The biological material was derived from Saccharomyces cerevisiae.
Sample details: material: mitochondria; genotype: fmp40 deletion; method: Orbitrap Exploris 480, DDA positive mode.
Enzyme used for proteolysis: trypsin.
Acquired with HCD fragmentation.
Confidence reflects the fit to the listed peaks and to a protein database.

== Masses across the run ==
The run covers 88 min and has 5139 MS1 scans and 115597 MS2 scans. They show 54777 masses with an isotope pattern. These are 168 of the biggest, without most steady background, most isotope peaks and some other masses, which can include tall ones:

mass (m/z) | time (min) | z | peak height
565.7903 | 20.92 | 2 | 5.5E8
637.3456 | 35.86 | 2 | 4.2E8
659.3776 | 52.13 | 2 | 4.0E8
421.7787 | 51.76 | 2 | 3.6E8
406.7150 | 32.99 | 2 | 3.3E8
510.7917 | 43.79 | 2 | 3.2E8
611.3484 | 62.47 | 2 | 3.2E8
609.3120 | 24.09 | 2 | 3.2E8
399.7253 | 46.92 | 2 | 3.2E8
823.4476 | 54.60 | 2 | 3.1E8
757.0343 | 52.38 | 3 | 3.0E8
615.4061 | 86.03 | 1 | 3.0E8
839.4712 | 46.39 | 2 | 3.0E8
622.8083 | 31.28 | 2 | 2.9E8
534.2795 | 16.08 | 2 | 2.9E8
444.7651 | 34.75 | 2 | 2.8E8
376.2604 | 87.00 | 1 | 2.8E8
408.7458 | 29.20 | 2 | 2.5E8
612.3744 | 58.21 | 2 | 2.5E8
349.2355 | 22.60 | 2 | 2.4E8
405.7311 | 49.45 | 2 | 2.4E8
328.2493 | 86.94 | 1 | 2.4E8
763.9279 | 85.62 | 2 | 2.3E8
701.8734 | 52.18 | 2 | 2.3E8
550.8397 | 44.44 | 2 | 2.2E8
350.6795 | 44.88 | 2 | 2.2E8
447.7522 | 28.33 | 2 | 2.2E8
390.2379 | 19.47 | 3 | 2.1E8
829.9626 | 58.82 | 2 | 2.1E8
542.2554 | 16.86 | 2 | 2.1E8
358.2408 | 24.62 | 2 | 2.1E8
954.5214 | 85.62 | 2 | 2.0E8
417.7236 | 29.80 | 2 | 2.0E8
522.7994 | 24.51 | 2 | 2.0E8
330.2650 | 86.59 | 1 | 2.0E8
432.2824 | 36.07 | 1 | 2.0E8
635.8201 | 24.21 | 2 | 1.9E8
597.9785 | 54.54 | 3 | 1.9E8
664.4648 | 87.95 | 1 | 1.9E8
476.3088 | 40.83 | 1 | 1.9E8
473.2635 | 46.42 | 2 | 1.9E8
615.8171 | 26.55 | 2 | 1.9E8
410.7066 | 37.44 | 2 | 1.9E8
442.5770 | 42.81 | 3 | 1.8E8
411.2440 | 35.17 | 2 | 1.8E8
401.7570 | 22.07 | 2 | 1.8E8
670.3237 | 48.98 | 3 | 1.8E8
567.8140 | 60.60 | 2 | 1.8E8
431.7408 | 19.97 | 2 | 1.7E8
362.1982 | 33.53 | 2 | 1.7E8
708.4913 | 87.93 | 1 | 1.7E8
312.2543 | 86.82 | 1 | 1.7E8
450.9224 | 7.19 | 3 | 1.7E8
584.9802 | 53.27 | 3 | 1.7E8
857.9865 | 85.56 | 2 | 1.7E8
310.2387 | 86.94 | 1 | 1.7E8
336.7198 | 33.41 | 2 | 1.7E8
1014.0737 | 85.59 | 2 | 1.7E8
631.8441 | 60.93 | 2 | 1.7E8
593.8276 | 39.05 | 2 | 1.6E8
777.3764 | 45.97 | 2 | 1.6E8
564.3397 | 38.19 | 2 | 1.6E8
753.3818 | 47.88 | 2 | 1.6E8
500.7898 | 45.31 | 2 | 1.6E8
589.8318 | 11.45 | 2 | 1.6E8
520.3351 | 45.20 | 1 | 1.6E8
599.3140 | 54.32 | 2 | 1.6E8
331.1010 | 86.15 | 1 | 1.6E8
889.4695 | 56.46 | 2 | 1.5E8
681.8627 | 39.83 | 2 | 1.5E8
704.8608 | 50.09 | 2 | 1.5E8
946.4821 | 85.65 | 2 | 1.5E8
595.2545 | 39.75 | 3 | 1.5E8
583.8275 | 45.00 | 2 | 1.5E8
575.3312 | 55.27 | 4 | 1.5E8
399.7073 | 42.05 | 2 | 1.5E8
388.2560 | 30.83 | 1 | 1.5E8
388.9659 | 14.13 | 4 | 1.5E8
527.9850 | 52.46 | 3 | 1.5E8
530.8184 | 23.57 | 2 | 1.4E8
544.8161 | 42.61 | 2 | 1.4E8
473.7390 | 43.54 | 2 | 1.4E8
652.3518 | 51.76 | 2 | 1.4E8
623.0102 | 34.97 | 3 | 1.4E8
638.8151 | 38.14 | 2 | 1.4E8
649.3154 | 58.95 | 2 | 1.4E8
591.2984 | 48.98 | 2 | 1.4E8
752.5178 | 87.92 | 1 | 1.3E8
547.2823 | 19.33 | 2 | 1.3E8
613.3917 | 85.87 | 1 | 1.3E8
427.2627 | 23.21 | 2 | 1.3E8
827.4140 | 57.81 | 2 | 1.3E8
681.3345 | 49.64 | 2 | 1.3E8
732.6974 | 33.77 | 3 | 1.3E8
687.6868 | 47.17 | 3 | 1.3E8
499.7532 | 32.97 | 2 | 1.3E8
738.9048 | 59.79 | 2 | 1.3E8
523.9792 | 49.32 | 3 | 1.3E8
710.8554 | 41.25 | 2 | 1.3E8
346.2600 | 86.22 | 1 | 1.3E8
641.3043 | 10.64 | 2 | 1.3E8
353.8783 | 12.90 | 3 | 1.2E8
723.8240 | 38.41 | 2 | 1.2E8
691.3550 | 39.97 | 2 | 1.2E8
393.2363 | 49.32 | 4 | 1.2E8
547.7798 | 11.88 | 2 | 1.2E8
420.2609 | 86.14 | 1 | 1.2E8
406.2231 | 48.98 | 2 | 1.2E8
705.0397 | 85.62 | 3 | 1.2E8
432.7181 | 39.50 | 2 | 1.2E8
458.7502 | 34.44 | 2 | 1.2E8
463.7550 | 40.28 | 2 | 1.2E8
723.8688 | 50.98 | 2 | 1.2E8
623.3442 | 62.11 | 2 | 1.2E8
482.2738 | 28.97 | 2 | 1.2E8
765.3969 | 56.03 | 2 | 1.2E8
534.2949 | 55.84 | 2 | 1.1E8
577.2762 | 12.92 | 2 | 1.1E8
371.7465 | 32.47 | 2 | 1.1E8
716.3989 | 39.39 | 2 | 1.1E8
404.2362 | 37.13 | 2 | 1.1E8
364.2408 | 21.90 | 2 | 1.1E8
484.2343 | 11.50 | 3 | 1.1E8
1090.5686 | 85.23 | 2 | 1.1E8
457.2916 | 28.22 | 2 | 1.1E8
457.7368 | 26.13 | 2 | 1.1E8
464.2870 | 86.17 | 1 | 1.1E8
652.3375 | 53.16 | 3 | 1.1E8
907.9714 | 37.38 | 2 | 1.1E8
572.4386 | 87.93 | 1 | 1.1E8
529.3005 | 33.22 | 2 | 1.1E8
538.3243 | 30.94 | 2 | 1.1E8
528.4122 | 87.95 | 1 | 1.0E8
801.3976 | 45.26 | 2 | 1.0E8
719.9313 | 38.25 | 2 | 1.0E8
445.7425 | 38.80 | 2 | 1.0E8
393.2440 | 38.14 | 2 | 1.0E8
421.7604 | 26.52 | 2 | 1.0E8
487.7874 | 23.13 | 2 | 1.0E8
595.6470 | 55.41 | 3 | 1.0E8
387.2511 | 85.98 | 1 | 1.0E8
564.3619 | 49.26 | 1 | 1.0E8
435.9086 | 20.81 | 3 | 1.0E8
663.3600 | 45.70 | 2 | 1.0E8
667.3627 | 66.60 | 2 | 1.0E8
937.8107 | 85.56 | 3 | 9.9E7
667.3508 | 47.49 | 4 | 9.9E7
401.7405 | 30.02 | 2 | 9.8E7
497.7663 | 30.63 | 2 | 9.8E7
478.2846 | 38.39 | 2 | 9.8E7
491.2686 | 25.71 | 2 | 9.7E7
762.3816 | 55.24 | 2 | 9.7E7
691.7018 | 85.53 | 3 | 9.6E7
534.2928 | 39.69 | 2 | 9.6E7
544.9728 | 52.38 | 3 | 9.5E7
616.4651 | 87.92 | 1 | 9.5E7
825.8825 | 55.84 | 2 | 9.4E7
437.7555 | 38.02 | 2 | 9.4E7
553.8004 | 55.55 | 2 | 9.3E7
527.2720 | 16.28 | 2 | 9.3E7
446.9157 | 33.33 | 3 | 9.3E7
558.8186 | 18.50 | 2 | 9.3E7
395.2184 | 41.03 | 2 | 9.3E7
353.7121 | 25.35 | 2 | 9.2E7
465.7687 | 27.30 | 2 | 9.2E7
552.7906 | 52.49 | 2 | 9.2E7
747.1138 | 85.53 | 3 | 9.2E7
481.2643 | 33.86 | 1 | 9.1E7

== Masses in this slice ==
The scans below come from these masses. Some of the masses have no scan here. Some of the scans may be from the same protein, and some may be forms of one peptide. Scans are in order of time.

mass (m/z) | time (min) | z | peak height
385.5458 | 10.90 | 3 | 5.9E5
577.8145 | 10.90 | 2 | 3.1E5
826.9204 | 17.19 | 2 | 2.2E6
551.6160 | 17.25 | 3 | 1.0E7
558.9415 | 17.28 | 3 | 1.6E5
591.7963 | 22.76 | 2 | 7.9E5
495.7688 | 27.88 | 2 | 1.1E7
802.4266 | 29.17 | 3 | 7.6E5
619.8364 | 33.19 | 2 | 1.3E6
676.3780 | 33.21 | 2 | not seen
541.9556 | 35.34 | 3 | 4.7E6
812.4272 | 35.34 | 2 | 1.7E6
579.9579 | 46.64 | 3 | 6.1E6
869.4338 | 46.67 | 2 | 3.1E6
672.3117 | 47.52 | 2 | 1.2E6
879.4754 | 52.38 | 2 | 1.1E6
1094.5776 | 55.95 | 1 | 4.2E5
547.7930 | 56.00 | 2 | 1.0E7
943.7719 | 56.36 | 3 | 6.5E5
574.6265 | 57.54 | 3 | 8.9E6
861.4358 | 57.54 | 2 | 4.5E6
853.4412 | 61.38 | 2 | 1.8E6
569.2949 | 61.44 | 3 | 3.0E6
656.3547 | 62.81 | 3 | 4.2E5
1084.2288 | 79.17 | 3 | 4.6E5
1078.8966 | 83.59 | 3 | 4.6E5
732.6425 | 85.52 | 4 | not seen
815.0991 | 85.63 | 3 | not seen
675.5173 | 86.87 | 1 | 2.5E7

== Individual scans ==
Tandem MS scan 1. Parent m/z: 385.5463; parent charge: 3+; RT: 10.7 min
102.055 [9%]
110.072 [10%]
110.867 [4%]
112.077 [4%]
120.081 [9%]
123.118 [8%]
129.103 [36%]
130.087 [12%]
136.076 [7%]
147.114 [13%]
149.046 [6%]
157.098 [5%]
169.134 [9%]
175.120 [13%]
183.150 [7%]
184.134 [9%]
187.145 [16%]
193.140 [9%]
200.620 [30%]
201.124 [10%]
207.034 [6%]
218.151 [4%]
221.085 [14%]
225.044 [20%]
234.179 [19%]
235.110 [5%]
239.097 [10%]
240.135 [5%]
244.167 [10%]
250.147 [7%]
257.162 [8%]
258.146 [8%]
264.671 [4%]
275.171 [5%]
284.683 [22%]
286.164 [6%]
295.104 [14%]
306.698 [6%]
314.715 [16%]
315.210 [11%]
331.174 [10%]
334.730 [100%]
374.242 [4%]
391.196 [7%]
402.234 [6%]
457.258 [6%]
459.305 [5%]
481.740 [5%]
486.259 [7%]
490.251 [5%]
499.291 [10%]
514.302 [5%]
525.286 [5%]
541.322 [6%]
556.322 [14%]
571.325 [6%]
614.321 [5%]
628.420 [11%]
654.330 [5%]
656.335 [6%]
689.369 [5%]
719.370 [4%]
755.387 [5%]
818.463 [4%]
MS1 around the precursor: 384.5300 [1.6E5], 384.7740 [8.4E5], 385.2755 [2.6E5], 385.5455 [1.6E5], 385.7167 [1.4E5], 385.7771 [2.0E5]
Proposed peptide: SRSPLDPSAPK 90%
Interpreted peaks: 147.114 is y1; 244.167 is y2; 402.234 is y4; 499.291 is y5; 250.147 is y5(2+); 614.321 is y6; 331.174 is b3; 656.335 is b6; 129.103 is y1-18; 130.087 is y1-17; 525.286 is y10-18(2+)

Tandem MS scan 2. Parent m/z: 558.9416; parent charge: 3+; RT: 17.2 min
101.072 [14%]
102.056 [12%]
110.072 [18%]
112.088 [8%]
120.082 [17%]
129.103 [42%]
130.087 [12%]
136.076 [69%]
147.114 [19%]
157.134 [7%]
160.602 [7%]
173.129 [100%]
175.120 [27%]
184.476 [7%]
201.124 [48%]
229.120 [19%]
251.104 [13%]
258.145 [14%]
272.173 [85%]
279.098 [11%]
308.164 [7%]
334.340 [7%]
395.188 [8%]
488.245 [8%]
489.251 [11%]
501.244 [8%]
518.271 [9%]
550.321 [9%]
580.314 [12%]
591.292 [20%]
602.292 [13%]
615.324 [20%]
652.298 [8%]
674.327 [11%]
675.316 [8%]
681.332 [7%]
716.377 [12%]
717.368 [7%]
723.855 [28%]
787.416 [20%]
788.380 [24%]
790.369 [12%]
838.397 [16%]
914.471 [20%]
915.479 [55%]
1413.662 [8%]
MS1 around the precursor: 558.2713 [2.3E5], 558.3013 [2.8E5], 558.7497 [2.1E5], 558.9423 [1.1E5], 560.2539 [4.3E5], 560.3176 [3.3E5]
Proposed peptide: VEVTEHELTPSQQR, carrying a sodium ion in place of a proton (+21.982 Da) at an undetermined site 90%
Interpreted peaks: 175.120 is y1; 518.271 is y4; 615.324 is y5; 308.164 is y5(2+); 716.377 is y6; 674.327 is y11(2+); 723.855 is y12(2+); 788.380 is y13(2+); 229.120 is b2; 501.244 is y4-17; 201.124 is a2; 101.072 is immonium Q; 102.056 is immonium E; 110.072 is immonium H; 112.088 is immonium R-17

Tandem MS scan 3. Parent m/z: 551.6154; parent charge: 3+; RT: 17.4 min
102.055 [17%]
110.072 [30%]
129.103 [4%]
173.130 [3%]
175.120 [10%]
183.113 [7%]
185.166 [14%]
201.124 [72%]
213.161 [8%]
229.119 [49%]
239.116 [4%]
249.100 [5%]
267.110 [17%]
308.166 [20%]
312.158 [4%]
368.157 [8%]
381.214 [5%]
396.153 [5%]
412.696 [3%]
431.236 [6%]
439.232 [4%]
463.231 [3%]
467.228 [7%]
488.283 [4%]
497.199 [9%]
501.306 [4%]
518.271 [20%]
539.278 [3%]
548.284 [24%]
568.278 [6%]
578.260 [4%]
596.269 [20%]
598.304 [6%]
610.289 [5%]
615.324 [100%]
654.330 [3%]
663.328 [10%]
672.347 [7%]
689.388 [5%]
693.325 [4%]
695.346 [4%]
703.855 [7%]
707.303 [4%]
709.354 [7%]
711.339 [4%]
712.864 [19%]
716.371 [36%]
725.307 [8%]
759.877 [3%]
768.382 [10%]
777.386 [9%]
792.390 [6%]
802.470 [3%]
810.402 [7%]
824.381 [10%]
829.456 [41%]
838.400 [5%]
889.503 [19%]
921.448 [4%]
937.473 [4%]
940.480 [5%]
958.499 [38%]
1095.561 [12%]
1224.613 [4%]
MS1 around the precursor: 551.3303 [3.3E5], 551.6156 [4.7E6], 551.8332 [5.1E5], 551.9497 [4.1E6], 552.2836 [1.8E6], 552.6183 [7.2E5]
Compared with scan 2, this peptide measures about 21.98 Da lighter. Shared peaks include that scan's b2, y1, y4, y5, y5(2+) and y6. Shifted by that mass, divided by the ion's charge: scan 2's y11(2+) to 663.328, y12(2+) to 712.864, y13(2+) to 777.386.
Proposed peptide: VEVTEHELTPSQQR 99%
Interpreted peaks: 175.120 is y1; 431.236 is y3; 518.271 is y4; 615.324 is y5; 308.166 is y5(2+); 716.371 is y6; 829.456 is y7; 958.499 is y8; 1095.561 is y9; 548.284 is y9(2+); 1224.613 is y10; 663.328 is y11(2+); 712.864 is y12(2+); 777.386 is y13(2+); 229.119 is b2; 695.346 is b6; 824.381 is b7; 412.696 is b7(2+); 937.473 is b8; 539.278 is y9-18(2+); 654.330 is y11-18(2+); 703.855 is y12-18(2+); 768.382 is y13-18(2+); 201.124 is a2; 239.116 is internal-EH-28; 249.100 is internal-EH-18; 267.110 is internal-EH; 368.157 is internal-TEH; 396.153 is internal-EHE; 467.228 is internal-VTEH; 497.199 is internal-TEHE; 102.055 is immonium E; 110.072 is immonium H

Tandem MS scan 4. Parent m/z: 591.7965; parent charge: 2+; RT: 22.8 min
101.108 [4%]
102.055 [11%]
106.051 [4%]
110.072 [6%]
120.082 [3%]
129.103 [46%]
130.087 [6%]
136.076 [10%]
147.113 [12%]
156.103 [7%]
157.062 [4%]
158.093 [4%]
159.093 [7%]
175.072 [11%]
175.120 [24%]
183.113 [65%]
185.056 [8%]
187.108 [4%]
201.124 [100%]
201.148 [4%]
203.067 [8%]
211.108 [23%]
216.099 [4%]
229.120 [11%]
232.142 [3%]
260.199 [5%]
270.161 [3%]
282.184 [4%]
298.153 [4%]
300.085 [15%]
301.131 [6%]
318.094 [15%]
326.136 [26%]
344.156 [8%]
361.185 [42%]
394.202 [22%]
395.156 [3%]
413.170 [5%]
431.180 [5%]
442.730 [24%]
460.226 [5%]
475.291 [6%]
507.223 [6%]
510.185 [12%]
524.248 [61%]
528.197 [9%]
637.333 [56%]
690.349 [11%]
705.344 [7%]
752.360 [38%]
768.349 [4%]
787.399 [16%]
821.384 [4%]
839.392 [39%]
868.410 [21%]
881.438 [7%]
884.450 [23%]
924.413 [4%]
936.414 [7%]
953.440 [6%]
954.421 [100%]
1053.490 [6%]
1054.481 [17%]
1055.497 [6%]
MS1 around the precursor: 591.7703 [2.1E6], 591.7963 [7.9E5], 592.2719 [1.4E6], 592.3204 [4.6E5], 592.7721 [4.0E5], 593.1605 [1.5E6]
Proposed peptide: KWYDDSQIK 90%
Interpreted peaks: 147.113 is y1; 260.199 is y2; 475.291 is y4; 705.344 is y6; 868.410 is y7; 1054.481 is y8; 129.103 is y1-18; 130.087 is y1-17; 298.153 is b2-17; 101.108 is a1; 136.076 is immonium Y; 159.093 is immonium W

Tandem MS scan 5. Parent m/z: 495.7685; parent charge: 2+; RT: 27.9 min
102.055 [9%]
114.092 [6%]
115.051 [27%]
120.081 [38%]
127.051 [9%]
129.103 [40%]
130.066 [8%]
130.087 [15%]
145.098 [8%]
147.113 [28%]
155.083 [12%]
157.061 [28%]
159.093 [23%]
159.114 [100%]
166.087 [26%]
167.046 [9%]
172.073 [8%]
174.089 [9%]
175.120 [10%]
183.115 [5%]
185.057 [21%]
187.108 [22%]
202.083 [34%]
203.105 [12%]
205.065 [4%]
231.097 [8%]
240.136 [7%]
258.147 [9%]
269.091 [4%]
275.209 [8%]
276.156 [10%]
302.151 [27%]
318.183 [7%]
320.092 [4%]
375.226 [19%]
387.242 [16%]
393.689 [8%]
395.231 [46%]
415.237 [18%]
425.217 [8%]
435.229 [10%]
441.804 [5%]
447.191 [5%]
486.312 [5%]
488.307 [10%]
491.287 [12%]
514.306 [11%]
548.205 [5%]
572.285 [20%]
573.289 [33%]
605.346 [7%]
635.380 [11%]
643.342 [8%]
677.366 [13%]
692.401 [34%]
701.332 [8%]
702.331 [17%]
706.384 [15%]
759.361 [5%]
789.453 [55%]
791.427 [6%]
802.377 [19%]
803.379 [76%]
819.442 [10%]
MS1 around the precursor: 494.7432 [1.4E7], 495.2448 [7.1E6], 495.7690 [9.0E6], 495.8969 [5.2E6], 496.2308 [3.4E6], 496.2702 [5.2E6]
Proposed peptide: SNPGFIVEK 99%
Interpreted peaks: 147.113 is y1; 276.156 is y2; 375.226 is y3; 488.307 is y4; 635.380 is y5; 692.401 is y6; 789.453 is y7; 395.231 is y7(2+); 202.083 is b2; 129.103 is y1-18; 130.087 is y1-17; 258.147 is y2-18; 185.057 is b2-17; 174.089 is a2; 302.151 is internal-PGF; 318.183 is internal-GFI; 415.237 is internal-PGFI; 514.306 is internal-PGFIV; 102.055 is immonium E; 120.081 is immonium F

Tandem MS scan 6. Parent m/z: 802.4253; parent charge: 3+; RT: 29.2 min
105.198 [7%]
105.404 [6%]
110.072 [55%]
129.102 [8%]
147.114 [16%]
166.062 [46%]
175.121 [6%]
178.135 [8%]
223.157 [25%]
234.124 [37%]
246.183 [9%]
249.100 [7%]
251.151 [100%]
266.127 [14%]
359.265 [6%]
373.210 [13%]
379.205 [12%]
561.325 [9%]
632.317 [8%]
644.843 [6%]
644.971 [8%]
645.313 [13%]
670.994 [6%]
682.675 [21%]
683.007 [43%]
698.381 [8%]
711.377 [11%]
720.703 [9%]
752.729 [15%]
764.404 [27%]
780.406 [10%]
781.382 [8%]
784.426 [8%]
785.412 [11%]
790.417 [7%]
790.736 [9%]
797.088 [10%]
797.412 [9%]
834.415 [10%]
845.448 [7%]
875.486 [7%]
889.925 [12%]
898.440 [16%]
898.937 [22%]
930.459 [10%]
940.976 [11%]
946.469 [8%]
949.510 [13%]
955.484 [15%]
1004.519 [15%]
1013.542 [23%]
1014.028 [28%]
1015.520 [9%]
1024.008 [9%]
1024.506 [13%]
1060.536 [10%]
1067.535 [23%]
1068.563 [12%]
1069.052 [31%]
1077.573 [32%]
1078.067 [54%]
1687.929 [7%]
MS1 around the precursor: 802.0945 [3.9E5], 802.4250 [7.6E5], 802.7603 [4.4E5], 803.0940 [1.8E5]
Proposed peptide: LHQEFARPHTTLQFHSDLVK at M+1 95%
Interpreted peaks: 147.114 is y1; 246.183 is y2; 359.265 is y3; 561.325 is y5; 698.381 is y6; 845.448 is y7; 644.843 is y11(2+); 875.486 is y15(2+); 1013.542 is y17(2+); 1077.573 is y18(2+); 251.151 is b2; 379.205 is b3; 780.406 is b13(2+); 129.102 is y1-18; 955.484 is y8-18; 1068.563 is y9-18; 1004.519 is y17-18(2+); 1069.052 is y18-17(2+); 223.157 is a2; 110.072 is immonium H; 1078.067 is y18(2+)+i

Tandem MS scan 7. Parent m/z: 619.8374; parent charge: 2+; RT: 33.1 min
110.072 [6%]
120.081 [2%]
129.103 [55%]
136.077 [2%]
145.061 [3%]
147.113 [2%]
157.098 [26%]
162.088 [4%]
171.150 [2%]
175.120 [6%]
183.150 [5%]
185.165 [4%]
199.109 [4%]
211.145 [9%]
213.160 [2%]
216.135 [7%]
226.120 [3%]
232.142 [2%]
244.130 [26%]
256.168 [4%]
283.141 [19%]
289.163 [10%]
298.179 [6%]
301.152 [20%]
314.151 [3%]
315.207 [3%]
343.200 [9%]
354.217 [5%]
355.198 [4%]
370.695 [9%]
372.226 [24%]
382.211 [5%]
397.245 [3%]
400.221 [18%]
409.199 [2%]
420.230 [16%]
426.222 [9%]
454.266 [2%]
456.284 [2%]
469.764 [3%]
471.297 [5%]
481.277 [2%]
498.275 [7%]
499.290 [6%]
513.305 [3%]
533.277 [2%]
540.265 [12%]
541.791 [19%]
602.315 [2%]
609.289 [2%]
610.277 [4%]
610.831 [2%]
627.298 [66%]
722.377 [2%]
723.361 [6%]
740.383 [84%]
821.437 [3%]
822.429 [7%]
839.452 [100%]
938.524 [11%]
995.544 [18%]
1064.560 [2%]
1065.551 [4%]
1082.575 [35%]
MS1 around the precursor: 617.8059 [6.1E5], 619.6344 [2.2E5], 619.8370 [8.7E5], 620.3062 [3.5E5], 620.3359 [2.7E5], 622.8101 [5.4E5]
Proposed peptide: GVSGVVLSNHGGR 99%
Interpreted peaks: 175.120 is y1; 232.142 is y2; 289.163 is y3; 426.222 is y4; 540.265 is y5; 627.298 is y6; 314.151 is y6(2+); 740.383 is y7; 370.695 is y7(2+); 839.452 is y8; 420.230 is y8(2+); 938.524 is y9; 469.764 is y9(2+); 995.544 is y10; 498.275 is y10(2+); 1082.575 is y11; 541.791 is y11(2+); 157.098 is b2; 244.130 is b3; 301.152 is b4; 400.221 is b5; 499.290 is b6; 1064.560 is b12; 409.199 is y4-17; 609.289 is y6-18; 610.277 is y6-17; 722.377 is y7-18; 723.361 is y7-17; 821.437 is y8-18; 822.429 is y8-17; 1065.551 is y11-17; 533.277 is y11-17(2+); 226.120 is b3-18; 283.141 is b4-18; 382.211 is b5-18; 481.277 is b6-18; 129.103 is a2; 216.135 is a3; 372.226 is a5; 471.297 is a6; 610.831 is prec-18(2+); 145.061 is internal-SG; 185.165 is internal-VL-28; 213.160 is internal-VL; 256.168 is internal-GVV; 343.200 is internal-VSGV; 110.072 is immonium H

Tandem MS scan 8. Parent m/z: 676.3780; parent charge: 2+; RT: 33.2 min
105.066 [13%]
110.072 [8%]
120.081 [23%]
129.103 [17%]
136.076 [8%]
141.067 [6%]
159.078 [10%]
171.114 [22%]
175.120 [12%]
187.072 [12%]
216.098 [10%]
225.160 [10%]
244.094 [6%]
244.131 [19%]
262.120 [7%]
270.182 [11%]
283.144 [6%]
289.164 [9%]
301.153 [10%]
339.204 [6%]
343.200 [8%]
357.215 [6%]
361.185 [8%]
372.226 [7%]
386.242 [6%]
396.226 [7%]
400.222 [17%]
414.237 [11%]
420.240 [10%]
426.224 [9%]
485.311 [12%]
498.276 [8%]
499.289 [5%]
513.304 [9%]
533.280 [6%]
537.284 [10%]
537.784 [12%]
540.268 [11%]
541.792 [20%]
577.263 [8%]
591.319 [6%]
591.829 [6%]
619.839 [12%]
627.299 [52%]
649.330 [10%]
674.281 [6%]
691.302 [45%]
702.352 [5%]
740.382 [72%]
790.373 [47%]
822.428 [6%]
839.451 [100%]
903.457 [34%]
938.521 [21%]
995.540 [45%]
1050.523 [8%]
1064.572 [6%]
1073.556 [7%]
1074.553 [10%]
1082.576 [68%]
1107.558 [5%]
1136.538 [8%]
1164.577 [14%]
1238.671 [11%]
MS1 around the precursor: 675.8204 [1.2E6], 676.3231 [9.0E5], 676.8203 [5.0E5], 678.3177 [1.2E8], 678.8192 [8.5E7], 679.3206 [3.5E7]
Against scan 7, this peptide measures about 113.08 Da heavier. Recurring here: scan 7's y6, y7, y8, y9, y10, y10(2+), y11 and y11(2+). Shifted by that mass: that scan's b2 to 270.182 (b3 here), b3 to 357.215 (b4 here), b4 to 414.237 (b5 here), b5 to 513.304 (b6 here).
Proposed peptide: IGVSGVVLSNHGGR 99%
Interpreted peaks: 175.120 is y1; 289.164 is y3; 426.224 is y4; 540.268 is y5; 627.299 is y6; 740.382 is y7; 839.451 is y8; 938.521 is y9; 995.540 is y10; 498.276 is y10(2+); 1082.576 is y11; 541.792 is y11(2+); 591.319 is y12(2+); 1238.671 is y13; 619.839 is y13(2+); 171.114 is b2; 270.182 is b3; 357.215 is b4; 414.237 is b5; 513.304 is b6; 822.428 is y8-17; 1064.572 is y11-18; 533.280 is y11-17(2+); 339.204 is b4-18; 396.226 is b5-18; 386.242 is a5; 485.311 is a6; 244.131 is internal-GVS; 301.153 is internal-GVSG; 343.200 is internal-VSGV; 110.072 is immonium H

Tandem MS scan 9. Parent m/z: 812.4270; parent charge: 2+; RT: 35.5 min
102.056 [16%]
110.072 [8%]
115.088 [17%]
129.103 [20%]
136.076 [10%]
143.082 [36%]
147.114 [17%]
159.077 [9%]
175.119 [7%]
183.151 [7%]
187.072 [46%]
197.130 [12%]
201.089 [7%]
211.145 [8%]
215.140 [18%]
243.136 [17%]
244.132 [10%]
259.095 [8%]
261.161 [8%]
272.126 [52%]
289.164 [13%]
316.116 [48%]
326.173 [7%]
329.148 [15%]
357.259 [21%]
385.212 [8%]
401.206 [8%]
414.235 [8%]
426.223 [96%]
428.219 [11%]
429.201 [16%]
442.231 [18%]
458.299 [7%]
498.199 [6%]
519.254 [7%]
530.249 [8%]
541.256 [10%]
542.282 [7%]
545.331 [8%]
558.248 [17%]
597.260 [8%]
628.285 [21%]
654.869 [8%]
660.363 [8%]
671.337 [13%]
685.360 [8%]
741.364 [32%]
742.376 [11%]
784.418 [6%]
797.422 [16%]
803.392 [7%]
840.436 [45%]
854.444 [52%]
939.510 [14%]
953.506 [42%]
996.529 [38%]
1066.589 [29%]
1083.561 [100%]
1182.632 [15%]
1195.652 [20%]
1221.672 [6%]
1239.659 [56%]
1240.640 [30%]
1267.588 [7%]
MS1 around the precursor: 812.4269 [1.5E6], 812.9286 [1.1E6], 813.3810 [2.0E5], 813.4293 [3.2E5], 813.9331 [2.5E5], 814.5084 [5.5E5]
Relative to scan 8, this peptide measures about 272.10 Da heavier. Shared peaks include that scan's y1, y3 and y4.
Proposed peptide: AAEIGVSGVVLSN[+0.9840]HGGR 99%
Interpreted peaks: 175.119 is y1; 289.164 is y3; 426.223 is y4; 541.256 is y5; 628.285 is y6; 741.364 is y7; 840.436 is y8; 939.510 is y9; 996.529 is y10; 1083.561 is y11; 542.282 is y11(2+); 1182.632 is y12; 1239.659 is y13; 143.082 is b2; 272.126 is b3; 385.212 is b4; 442.231 is b5; 685.360 is b8; 784.418 is b9; 115.088 is a2; 244.132 is a3; 414.235 is a5; 201.089 is internal-AE; 215.140 is internal-EI-28; 243.136 is internal-EI; 102.056 is immonium E; 110.072 is immonium H

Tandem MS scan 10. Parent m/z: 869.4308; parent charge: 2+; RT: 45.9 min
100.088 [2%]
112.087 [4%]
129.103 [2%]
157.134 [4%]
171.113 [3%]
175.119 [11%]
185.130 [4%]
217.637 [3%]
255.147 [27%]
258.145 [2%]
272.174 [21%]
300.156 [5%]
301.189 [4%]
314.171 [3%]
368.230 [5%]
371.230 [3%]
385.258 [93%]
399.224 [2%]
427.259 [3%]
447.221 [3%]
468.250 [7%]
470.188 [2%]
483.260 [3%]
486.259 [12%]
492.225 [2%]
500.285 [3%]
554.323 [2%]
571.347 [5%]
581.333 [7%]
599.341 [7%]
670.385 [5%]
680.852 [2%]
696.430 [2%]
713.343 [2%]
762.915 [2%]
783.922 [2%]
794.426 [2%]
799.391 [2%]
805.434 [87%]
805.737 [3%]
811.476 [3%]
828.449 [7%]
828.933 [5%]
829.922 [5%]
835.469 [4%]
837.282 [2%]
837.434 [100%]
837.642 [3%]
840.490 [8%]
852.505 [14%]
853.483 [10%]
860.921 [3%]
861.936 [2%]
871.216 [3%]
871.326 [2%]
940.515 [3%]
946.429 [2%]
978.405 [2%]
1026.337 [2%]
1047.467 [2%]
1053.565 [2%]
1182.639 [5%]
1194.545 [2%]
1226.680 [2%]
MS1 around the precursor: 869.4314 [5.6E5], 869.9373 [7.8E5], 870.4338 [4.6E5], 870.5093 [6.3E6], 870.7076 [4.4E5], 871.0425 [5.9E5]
Proposed peptide: AIEILRDEIEM[+15.9949]SM[+15.9949]R 90%
Interpreted peaks: 175.119 is y1; 185.130 is b2; 314.171 is b3; 427.259 is b4; 696.430 is b6; 811.476 is b7; 940.515 is b8; 1182.639 is b10; 492.225 is y4-64; 157.134 is a2; 837.434 is prec-64(2+); 860.921 is prec-17(2+); 112.087 is immonium R-17

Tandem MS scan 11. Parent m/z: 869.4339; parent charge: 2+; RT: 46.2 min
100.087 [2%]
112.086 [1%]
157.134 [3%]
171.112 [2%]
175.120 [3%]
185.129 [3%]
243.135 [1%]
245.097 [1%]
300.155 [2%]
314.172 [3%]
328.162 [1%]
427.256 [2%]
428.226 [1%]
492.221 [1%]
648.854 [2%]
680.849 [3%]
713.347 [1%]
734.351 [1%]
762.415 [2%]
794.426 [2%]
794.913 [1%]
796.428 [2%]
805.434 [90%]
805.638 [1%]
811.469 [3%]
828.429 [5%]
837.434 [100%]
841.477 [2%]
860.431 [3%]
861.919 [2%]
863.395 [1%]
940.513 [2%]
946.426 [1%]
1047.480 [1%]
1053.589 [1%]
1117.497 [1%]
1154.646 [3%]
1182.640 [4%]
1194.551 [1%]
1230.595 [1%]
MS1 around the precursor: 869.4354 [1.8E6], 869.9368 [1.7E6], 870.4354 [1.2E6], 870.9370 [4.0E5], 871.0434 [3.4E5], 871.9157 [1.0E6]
Same precursor as scan 10 and at about the same time. Shared peaks include that scan's b2, b3, b4, b7, b8, b10 and y1.
Proposed peptide: AIEILRDEIEM[+15.9949]SM[+15.9949]R 90%
Interpreted peaks: 175.120 is y1; 185.129 is b2; 314.172 is b3; 427.256 is b4; 811.469 is b7; 940.513 is b8; 1053.589 is b9; 1182.640 is b10; 734.351 is y6-64; 863.395 is y7-64; 157.134 is a2; 1154.646 is a10; 837.434 is prec-64(2+); 860.431 is prec-18(2+); 112.086 is immonium R-17

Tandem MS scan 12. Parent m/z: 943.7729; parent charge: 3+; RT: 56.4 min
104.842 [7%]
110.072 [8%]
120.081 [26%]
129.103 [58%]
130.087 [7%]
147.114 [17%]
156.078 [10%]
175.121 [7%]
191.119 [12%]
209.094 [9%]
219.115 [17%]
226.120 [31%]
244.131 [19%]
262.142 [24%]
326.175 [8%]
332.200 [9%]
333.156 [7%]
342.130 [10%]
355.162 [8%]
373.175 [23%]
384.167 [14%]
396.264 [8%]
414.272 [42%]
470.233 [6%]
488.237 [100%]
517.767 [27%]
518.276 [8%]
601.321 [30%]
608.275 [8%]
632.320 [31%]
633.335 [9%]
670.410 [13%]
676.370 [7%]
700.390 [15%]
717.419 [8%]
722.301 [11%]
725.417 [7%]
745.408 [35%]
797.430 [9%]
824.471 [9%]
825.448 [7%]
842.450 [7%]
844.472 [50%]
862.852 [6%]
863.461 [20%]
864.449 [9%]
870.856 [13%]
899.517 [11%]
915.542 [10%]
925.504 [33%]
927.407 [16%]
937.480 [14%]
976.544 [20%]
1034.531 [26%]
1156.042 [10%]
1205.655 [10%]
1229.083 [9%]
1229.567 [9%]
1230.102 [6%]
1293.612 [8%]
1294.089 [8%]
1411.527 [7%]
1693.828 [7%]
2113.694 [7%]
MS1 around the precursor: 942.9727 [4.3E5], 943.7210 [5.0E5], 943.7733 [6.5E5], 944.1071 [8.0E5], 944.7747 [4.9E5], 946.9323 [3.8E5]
Proposed peptide: DKEFSDDLDDDDSKDIIYVLPEDK 90%
Interpreted peaks: 147.114 is y1; 262.142 is y2; 488.237 is y4; 601.321 is y5; 700.390 is y6; 863.461 is y7; 976.544 is y8; 1229.083 is y21(2+); 1293.612 is y22(2+); 244.131 is b2; 373.175 is b3; 722.301 is b6; 870.856 is b15(2+); 129.103 is y1-18; 130.087 is y1-17; 470.233 is y4-18; 226.120 is b2-18; 355.162 is b3-18; 342.130 is internal-PED; 120.081 is immonium F

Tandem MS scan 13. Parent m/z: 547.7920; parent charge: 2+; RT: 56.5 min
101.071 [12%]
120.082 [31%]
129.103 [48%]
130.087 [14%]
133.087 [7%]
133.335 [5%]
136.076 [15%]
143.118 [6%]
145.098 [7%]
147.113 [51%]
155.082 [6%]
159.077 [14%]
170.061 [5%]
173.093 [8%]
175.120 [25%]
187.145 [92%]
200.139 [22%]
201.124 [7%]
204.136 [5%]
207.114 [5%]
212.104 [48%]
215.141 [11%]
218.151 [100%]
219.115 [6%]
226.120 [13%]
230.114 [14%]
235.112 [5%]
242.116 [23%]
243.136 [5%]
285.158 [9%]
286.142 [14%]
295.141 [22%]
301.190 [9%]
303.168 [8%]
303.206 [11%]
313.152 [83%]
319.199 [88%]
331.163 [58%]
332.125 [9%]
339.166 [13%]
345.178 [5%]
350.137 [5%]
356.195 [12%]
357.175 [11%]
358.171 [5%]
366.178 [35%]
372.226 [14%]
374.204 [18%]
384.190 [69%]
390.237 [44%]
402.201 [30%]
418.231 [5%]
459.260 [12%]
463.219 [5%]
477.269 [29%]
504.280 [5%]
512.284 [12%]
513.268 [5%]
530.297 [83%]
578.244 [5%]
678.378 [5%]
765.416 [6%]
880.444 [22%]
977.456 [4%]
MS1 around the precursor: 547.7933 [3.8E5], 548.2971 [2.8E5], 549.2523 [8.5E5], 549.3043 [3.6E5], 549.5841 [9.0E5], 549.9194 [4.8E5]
Proposed peptide: TLDSFLDVGK 99%
Interpreted peaks: 147.113 is y1; 204.136 is y2; 303.206 is y3; 418.231 is y4; 678.378 is y6; 765.416 is y7; 880.444 is y8; 215.141 is b2; 129.103 is y1-18; 130.087 is y1-17; 374.204 is y7-18(2+); 187.145 is a2; 120.082 is immonium F

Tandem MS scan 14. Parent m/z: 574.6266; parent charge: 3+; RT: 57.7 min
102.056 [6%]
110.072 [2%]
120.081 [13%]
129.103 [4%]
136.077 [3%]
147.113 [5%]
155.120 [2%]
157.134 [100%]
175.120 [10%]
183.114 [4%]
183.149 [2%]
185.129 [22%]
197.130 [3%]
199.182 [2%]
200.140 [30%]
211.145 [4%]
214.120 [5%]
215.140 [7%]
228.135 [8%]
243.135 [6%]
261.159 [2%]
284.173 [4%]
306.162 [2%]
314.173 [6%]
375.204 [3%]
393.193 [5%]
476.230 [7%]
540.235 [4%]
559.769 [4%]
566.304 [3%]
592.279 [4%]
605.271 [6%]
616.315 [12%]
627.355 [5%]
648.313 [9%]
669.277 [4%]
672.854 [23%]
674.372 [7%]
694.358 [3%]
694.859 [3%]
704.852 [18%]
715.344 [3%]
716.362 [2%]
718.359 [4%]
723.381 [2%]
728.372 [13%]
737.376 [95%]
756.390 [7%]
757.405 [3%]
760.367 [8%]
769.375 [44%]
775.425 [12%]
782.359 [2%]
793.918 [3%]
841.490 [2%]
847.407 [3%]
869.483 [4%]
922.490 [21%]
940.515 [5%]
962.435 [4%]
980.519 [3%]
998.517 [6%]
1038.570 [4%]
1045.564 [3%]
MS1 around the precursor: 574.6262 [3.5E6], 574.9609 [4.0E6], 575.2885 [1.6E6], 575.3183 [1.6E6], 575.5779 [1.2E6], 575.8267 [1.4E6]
Compared with scan 10, the neutral mass is about 15.99 Da lighter. Shared peaks include that scan's b2, b3, b8 and y1.
Proposed peptide: AIEILRDEIEM[+15.9949]SMR 99%
Interpreted peaks: 175.120 is y1; 306.162 is y2; 393.193 is y3; 540.235 is y4; 669.277 is y5; 782.359 is y6; 648.313 is y10(2+); 704.852 is y11(2+); 769.375 is y12(2+); 185.129 is b2; 314.173 is b3; 940.515 is b8; 476.230 is y4-64; 605.271 is y5-64; 718.359 is y6-64; 847.407 is y7-64; 962.435 is y8-64; 616.315 is y10-64(2+); 672.854 is y11-64(2+); 737.376 is y12-64(2+); 760.367 is y12-18(2+); 157.134 is a2; 215.140 is internal-IE-28; 243.135 is internal-IE; 102.056 is immonium E

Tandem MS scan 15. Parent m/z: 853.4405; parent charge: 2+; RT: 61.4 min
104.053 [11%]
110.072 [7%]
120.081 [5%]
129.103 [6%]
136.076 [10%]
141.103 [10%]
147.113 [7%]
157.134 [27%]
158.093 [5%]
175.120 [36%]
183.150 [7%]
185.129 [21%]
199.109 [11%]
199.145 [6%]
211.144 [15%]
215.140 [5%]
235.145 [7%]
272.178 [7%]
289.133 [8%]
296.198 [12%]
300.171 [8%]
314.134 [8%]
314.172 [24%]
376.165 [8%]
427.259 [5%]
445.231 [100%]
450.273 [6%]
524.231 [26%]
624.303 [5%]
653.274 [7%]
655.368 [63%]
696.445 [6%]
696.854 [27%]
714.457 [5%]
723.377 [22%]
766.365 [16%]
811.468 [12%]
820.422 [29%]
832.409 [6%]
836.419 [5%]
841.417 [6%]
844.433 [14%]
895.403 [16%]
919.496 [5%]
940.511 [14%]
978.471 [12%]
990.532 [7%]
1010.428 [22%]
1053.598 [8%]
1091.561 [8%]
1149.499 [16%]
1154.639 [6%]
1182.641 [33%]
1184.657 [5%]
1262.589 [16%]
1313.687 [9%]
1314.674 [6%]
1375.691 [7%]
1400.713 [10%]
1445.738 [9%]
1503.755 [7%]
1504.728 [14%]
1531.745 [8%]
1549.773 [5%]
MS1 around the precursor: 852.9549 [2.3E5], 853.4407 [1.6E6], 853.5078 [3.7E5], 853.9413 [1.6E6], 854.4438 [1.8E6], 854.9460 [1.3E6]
Compared with scan 14, the neutral mass is about 15.99 Da lighter. Recurring here: that scan's b2, b3, b8 and y1. Shifted by that mass, divided by the ion's charge: that scan's y4 to 524.231, y5 to 653.274, y6 to 766.365, y11(2+) to 696.854.
Proposed peptide: AIEILRDEIEMSMR 99%
Interpreted peaks: 175.120 is y1; 524.231 is y4; 653.274 is y5; 766.365 is y6; 895.403 is y7; 1010.428 is y8; 696.854 is y11(2+); 185.129 is b2; 314.172 is b3; 427.259 is b4; 696.445 is b6; 811.468 is b7; 940.511 is b8; 1053.598 is b9; 1182.641 is b10; 1313.687 is b11; 1400.713 is b12; 1531.745 is b13; 158.093 is y1-17; 289.133 is y2-17; 376.165 is y3-17; 1149.499 is y9-17; 1262.589 is y10-17; 1375.691 is y11-17; 1504.728 is y12-17; 157.134 is a2; 1154.639 is a10; 1503.755 is a13; 844.433 is prec-18(2+); 104.053 is immonium M

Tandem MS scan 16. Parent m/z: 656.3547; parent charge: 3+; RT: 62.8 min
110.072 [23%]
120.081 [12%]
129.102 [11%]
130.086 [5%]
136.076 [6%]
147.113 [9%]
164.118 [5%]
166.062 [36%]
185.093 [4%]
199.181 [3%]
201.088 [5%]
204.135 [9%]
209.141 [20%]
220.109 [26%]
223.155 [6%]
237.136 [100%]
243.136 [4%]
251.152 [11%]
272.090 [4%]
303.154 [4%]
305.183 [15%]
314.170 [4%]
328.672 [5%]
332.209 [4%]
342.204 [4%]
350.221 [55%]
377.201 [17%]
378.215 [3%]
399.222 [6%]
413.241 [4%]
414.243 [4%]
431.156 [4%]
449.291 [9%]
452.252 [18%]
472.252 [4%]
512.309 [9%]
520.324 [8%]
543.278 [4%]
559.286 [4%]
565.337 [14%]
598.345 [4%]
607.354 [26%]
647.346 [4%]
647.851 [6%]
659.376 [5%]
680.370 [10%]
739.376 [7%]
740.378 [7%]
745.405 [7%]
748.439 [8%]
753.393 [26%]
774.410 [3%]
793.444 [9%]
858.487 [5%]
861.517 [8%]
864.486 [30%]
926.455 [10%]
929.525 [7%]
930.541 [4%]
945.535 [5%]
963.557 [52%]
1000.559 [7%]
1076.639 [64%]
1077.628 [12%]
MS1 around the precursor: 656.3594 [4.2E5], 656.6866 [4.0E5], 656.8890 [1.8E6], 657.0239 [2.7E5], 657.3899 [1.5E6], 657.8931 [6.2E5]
Proposed peptide: LLFAHYLAAVDPPSPEAR 90%
Interpreted peaks: 472.252 is y4; 559.286 is y5; 328.672 is y6(2+); 753.393 is y7; 377.201 is y7(2+); 745.405 is b6; 858.487 is b7; 929.525 is b8; 1000.559 is b9; 647.346 is b12-18(2+); 199.181 is a2; 110.072 is immonium H; 120.081 is immonium F; 136.076 is immonium Y; 647.851 is b12-18(2+)+i

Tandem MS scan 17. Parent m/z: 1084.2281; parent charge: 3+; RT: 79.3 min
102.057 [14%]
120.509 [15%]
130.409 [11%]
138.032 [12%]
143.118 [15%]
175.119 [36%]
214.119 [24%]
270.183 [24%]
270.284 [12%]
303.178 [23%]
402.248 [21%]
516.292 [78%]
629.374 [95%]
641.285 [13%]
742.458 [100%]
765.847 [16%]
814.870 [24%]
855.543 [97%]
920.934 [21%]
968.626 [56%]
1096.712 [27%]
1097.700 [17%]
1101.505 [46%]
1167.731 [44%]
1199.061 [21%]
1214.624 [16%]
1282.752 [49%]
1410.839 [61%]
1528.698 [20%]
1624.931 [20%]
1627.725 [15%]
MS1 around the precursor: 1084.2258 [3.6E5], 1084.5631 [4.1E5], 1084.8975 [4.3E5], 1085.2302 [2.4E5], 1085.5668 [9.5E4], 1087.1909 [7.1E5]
Proposed peptide: GIVFM[+15.9949]N[+0.9840]GHVEPDTNVNVQDAQLLLLNVQR 90%
Interpreted peaks: 175.119 is y1; 303.178 is y2; 402.248 is y3; 516.292 is y4; 629.374 is y5; 742.458 is y6; 855.543 is y7; 968.626 is y8; 1167.731 is y10; 1282.752 is y11; 270.183 is b3; 1101.505 is b10; 920.934 is b17(2+); 143.118 is a2; 214.119 is internal-NV

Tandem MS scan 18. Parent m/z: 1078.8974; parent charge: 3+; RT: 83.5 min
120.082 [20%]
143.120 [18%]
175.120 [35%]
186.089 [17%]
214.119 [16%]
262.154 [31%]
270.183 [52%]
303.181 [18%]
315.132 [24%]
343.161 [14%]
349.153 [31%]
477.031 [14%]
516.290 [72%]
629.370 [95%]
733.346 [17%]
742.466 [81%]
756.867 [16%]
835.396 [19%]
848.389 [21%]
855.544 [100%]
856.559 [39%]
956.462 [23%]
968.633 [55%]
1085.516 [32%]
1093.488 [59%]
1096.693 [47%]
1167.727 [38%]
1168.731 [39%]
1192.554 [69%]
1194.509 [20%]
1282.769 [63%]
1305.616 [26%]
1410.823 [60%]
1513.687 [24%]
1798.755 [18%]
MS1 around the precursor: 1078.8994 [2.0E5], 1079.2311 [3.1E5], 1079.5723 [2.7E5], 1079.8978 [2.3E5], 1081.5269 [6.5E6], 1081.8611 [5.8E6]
Against scan 17, the neutral mass is about 15.99 Da lighter. Shared peaks include scan 17's y2, y4, y5, y6, y7, y8, y10 and y11. Shifted by that mass: that scan's b10 to 1085.516.
Proposed peptide: GIVFMN[+0.9840]GHVEPDTNVNVQDAQLLLLNVQR 90%
Interpreted peaks: 175.120 is y1; 303.181 is y2; 516.290 is y4; 629.370 is y5; 742.466 is y6; 855.544 is y7; 968.633 is y8; 1096.693 is y9; 1167.727 is y10; 1282.769 is y11; 1410.823 is y12; 270.183 is b3; 956.462 is b9; 1085.516 is b10; 143.120 is a2; 214.119 is internal-NV; 315.132 is internal-QDA; 343.161 is internal-VQD; 120.082 is immonium F; 1168.731 is y10+i

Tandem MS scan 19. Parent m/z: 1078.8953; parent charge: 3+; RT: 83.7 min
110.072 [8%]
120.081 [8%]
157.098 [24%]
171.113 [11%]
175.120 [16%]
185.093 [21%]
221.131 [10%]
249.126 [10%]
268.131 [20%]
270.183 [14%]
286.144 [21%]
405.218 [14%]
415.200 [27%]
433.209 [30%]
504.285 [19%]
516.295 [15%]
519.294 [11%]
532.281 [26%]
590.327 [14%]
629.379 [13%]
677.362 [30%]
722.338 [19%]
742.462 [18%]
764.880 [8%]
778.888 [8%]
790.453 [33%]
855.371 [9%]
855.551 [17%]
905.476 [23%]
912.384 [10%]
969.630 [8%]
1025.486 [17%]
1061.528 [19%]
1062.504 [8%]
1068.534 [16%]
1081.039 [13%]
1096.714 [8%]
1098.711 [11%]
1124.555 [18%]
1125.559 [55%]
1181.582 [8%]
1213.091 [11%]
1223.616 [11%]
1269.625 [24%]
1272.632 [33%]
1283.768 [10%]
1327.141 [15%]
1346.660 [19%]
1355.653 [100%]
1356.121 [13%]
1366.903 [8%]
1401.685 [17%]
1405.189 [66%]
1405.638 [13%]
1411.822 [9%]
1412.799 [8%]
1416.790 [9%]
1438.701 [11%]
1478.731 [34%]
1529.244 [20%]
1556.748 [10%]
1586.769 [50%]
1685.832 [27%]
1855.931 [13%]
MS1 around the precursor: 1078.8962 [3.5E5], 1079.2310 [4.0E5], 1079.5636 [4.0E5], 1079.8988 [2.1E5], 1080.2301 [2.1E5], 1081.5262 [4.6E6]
Proposed peptide: GIVFMNGHVEPDTNVNVQ[+0.9840]DAQLLLLNVQR 20%; else GIVFMNGHVEPDTNVN[+0.9840]VQDAQLLLLNVQR 20%; else GIVFMNGHVEPDTNVNVQDAQ[+0.9840]LLLLNVQR 20%; else GIVFMNGHVEPDTN[+0.9840]VNVQDAQLLLLNVQR 15%; else anything else 25%
Interpreted peaks (top candidate): 175.120 is y1; 516.295 is y4; 629.379 is y5; 742.462 is y6; 855.551 is y7; 1411.822 is y12; 171.113 is b2; 270.183 is b3; 1181.582 is b11; 1025.486 is b19-18(2+); 110.072 is immonium H; 120.081 is immonium F

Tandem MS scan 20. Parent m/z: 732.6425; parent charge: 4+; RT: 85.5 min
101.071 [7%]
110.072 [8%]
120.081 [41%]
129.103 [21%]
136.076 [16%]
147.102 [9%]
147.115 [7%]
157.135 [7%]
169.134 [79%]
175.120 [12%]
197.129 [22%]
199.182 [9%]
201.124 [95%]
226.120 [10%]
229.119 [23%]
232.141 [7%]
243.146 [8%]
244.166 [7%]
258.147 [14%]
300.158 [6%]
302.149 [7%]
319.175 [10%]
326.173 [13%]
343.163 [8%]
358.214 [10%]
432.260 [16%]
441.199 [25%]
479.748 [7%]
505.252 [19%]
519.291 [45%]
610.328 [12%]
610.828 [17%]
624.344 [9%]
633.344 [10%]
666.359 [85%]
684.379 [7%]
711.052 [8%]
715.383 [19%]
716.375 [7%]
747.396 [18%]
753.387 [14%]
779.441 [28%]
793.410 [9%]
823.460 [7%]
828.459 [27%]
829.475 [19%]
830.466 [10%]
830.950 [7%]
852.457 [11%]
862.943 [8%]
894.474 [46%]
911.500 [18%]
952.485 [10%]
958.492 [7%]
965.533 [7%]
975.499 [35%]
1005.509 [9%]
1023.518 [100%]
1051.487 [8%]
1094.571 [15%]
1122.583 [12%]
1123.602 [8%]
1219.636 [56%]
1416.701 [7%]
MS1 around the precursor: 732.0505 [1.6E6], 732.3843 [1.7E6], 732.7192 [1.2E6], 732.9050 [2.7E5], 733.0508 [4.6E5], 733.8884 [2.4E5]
Proposed peptide: not identified

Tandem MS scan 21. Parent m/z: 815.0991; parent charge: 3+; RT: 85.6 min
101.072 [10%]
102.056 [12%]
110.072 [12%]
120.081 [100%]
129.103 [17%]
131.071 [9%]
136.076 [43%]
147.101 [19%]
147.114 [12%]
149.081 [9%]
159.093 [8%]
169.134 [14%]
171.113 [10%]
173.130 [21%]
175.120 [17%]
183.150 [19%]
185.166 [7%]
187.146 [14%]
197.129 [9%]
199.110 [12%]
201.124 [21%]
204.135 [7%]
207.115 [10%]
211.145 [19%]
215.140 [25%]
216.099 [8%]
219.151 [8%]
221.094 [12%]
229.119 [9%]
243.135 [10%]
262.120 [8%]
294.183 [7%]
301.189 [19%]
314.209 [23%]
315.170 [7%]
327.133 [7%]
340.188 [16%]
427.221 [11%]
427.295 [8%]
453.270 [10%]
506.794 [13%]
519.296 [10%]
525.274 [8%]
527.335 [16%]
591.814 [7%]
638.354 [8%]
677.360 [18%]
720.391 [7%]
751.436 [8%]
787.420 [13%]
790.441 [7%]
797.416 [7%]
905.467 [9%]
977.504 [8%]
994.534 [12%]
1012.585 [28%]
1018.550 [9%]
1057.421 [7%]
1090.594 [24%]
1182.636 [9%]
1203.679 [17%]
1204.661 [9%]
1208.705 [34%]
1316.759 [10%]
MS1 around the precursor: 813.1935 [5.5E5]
Proposed peptide: SLNILNNTTLTYTNELIGSSFK 90%
Interpreted peaks: 147.114 is y1; 294.183 is y2; 525.274 is y5; 638.354 is y6; 751.436 is y7; 994.534 is y9; 787.420 is y14(2+); 201.124 is b2; 315.170 is b3; 129.103 is y1-18; 977.504 is y9-17; 173.130 is a2; 102.056 is immonium E; 120.081 is immonium F; 136.076 is immonium Y

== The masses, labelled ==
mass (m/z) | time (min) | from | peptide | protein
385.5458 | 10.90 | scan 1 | SRSPLDPSAPK | ATP11
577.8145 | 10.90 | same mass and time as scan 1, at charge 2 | SRSPLDPSAPK | ATP11
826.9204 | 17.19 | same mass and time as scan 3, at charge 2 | VEVTEHELTPSQQR | MRPL33
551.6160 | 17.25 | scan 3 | VEVTEHELTPSQQR | MRPL33
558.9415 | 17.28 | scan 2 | VEVTEHELTPSQQR and a sodium ion in place of a proton (+21.982 Da), position not fixed by the fragments | MRPL33
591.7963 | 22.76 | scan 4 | KWYDDSQIK | AIM46
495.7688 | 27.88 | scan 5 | SNPGFIVEK | MRPL33
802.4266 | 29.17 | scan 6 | LHQEFARPHTTLQFHSDLVK at M+1 | ATP11
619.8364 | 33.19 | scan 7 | GVSGVVLSNHGGR | CYB2
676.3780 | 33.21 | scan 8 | IGVSGVVLSNHGGR | CYB2
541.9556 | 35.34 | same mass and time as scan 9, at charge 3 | AAEIGVSGVVLSN[+0.9840]HGGR | CYB2
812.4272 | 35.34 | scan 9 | AAEIGVSGVVLSN[+0.9840]HGGR | CYB2
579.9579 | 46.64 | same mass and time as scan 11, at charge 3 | AIEILRDEIEM[+15.9949]SM[+15.9949]R | CYB2
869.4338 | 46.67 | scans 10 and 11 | AIEILRDEIEM[+15.9949]SM[+15.9949]R | CYB2
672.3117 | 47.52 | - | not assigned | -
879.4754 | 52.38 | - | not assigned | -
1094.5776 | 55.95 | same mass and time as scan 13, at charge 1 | TLDSFLDVGK | ATP11
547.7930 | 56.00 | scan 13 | TLDSFLDVGK | ATP11
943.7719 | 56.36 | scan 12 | DKEFSDDLDDDDSKDIIYVLPEDK | ISA2
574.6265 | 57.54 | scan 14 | AIEILRDEIEM[+15.9949]SMR | CYB2
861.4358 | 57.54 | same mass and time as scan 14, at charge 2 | AIEILRDEIEM[+15.9949]SMR | CYB2
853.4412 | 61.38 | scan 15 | AIEILRDEIEMSMR | CYB2
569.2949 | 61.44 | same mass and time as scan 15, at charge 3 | AIEILRDEIEMSMR | CYB2
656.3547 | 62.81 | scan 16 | LLFAHYLAAVDPPSPEAR | AIM46
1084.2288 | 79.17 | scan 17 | GIVFM[+15.9949]N[+0.9840]GHVEPDTNVNVQDAQLLLLNVQR | ATP11
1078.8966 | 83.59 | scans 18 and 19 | GIVFMN[+0.9840]GHVEPDTNVNVQDAQLLLLNVQR | ATP11
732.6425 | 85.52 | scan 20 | not assigned | -
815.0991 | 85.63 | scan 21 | SLNILNNTTLTYTNELIGSSFK | ISA2
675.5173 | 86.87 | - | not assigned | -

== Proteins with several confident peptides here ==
- Scans 1, 6, 13, 17 and 18: 4 peptides of Protein ATP11, mitochondrial (ATP11, P32453). These scans cover residues 107-117, 122-131, 225-244 and 247-275 of its 318 residues. Scan 19 may belong here too.
- Scans 2, 3 and 5: 2 peptides of Large ribosomal subunit protein uL30m (MRPL33, P20084). These scans cover residues 56-69 and 74-82 of its 86 residues.
- Scans 4 and 16: 2 peptides of Altered inheritance of mitochondria protein 46, mitochondrial (AIM46, P38885). These scans cover residues 60-68 and 282-299 of its 310 residues.
- Scans 7, 8, 9, 10, 11, 14 and 15: 4 peptides of L-lactate dehydrogenase (cytochrome) (CYB2, P00175). These scans cover residues 440-456 and 530-543 of its 591 residues.
- Scans 12 and 21: 2 peptides of Iron-sulfur assembly protein 2 (ISA2, Q12425). These scans cover residues 112-135 and 144-165 of its 185 residues.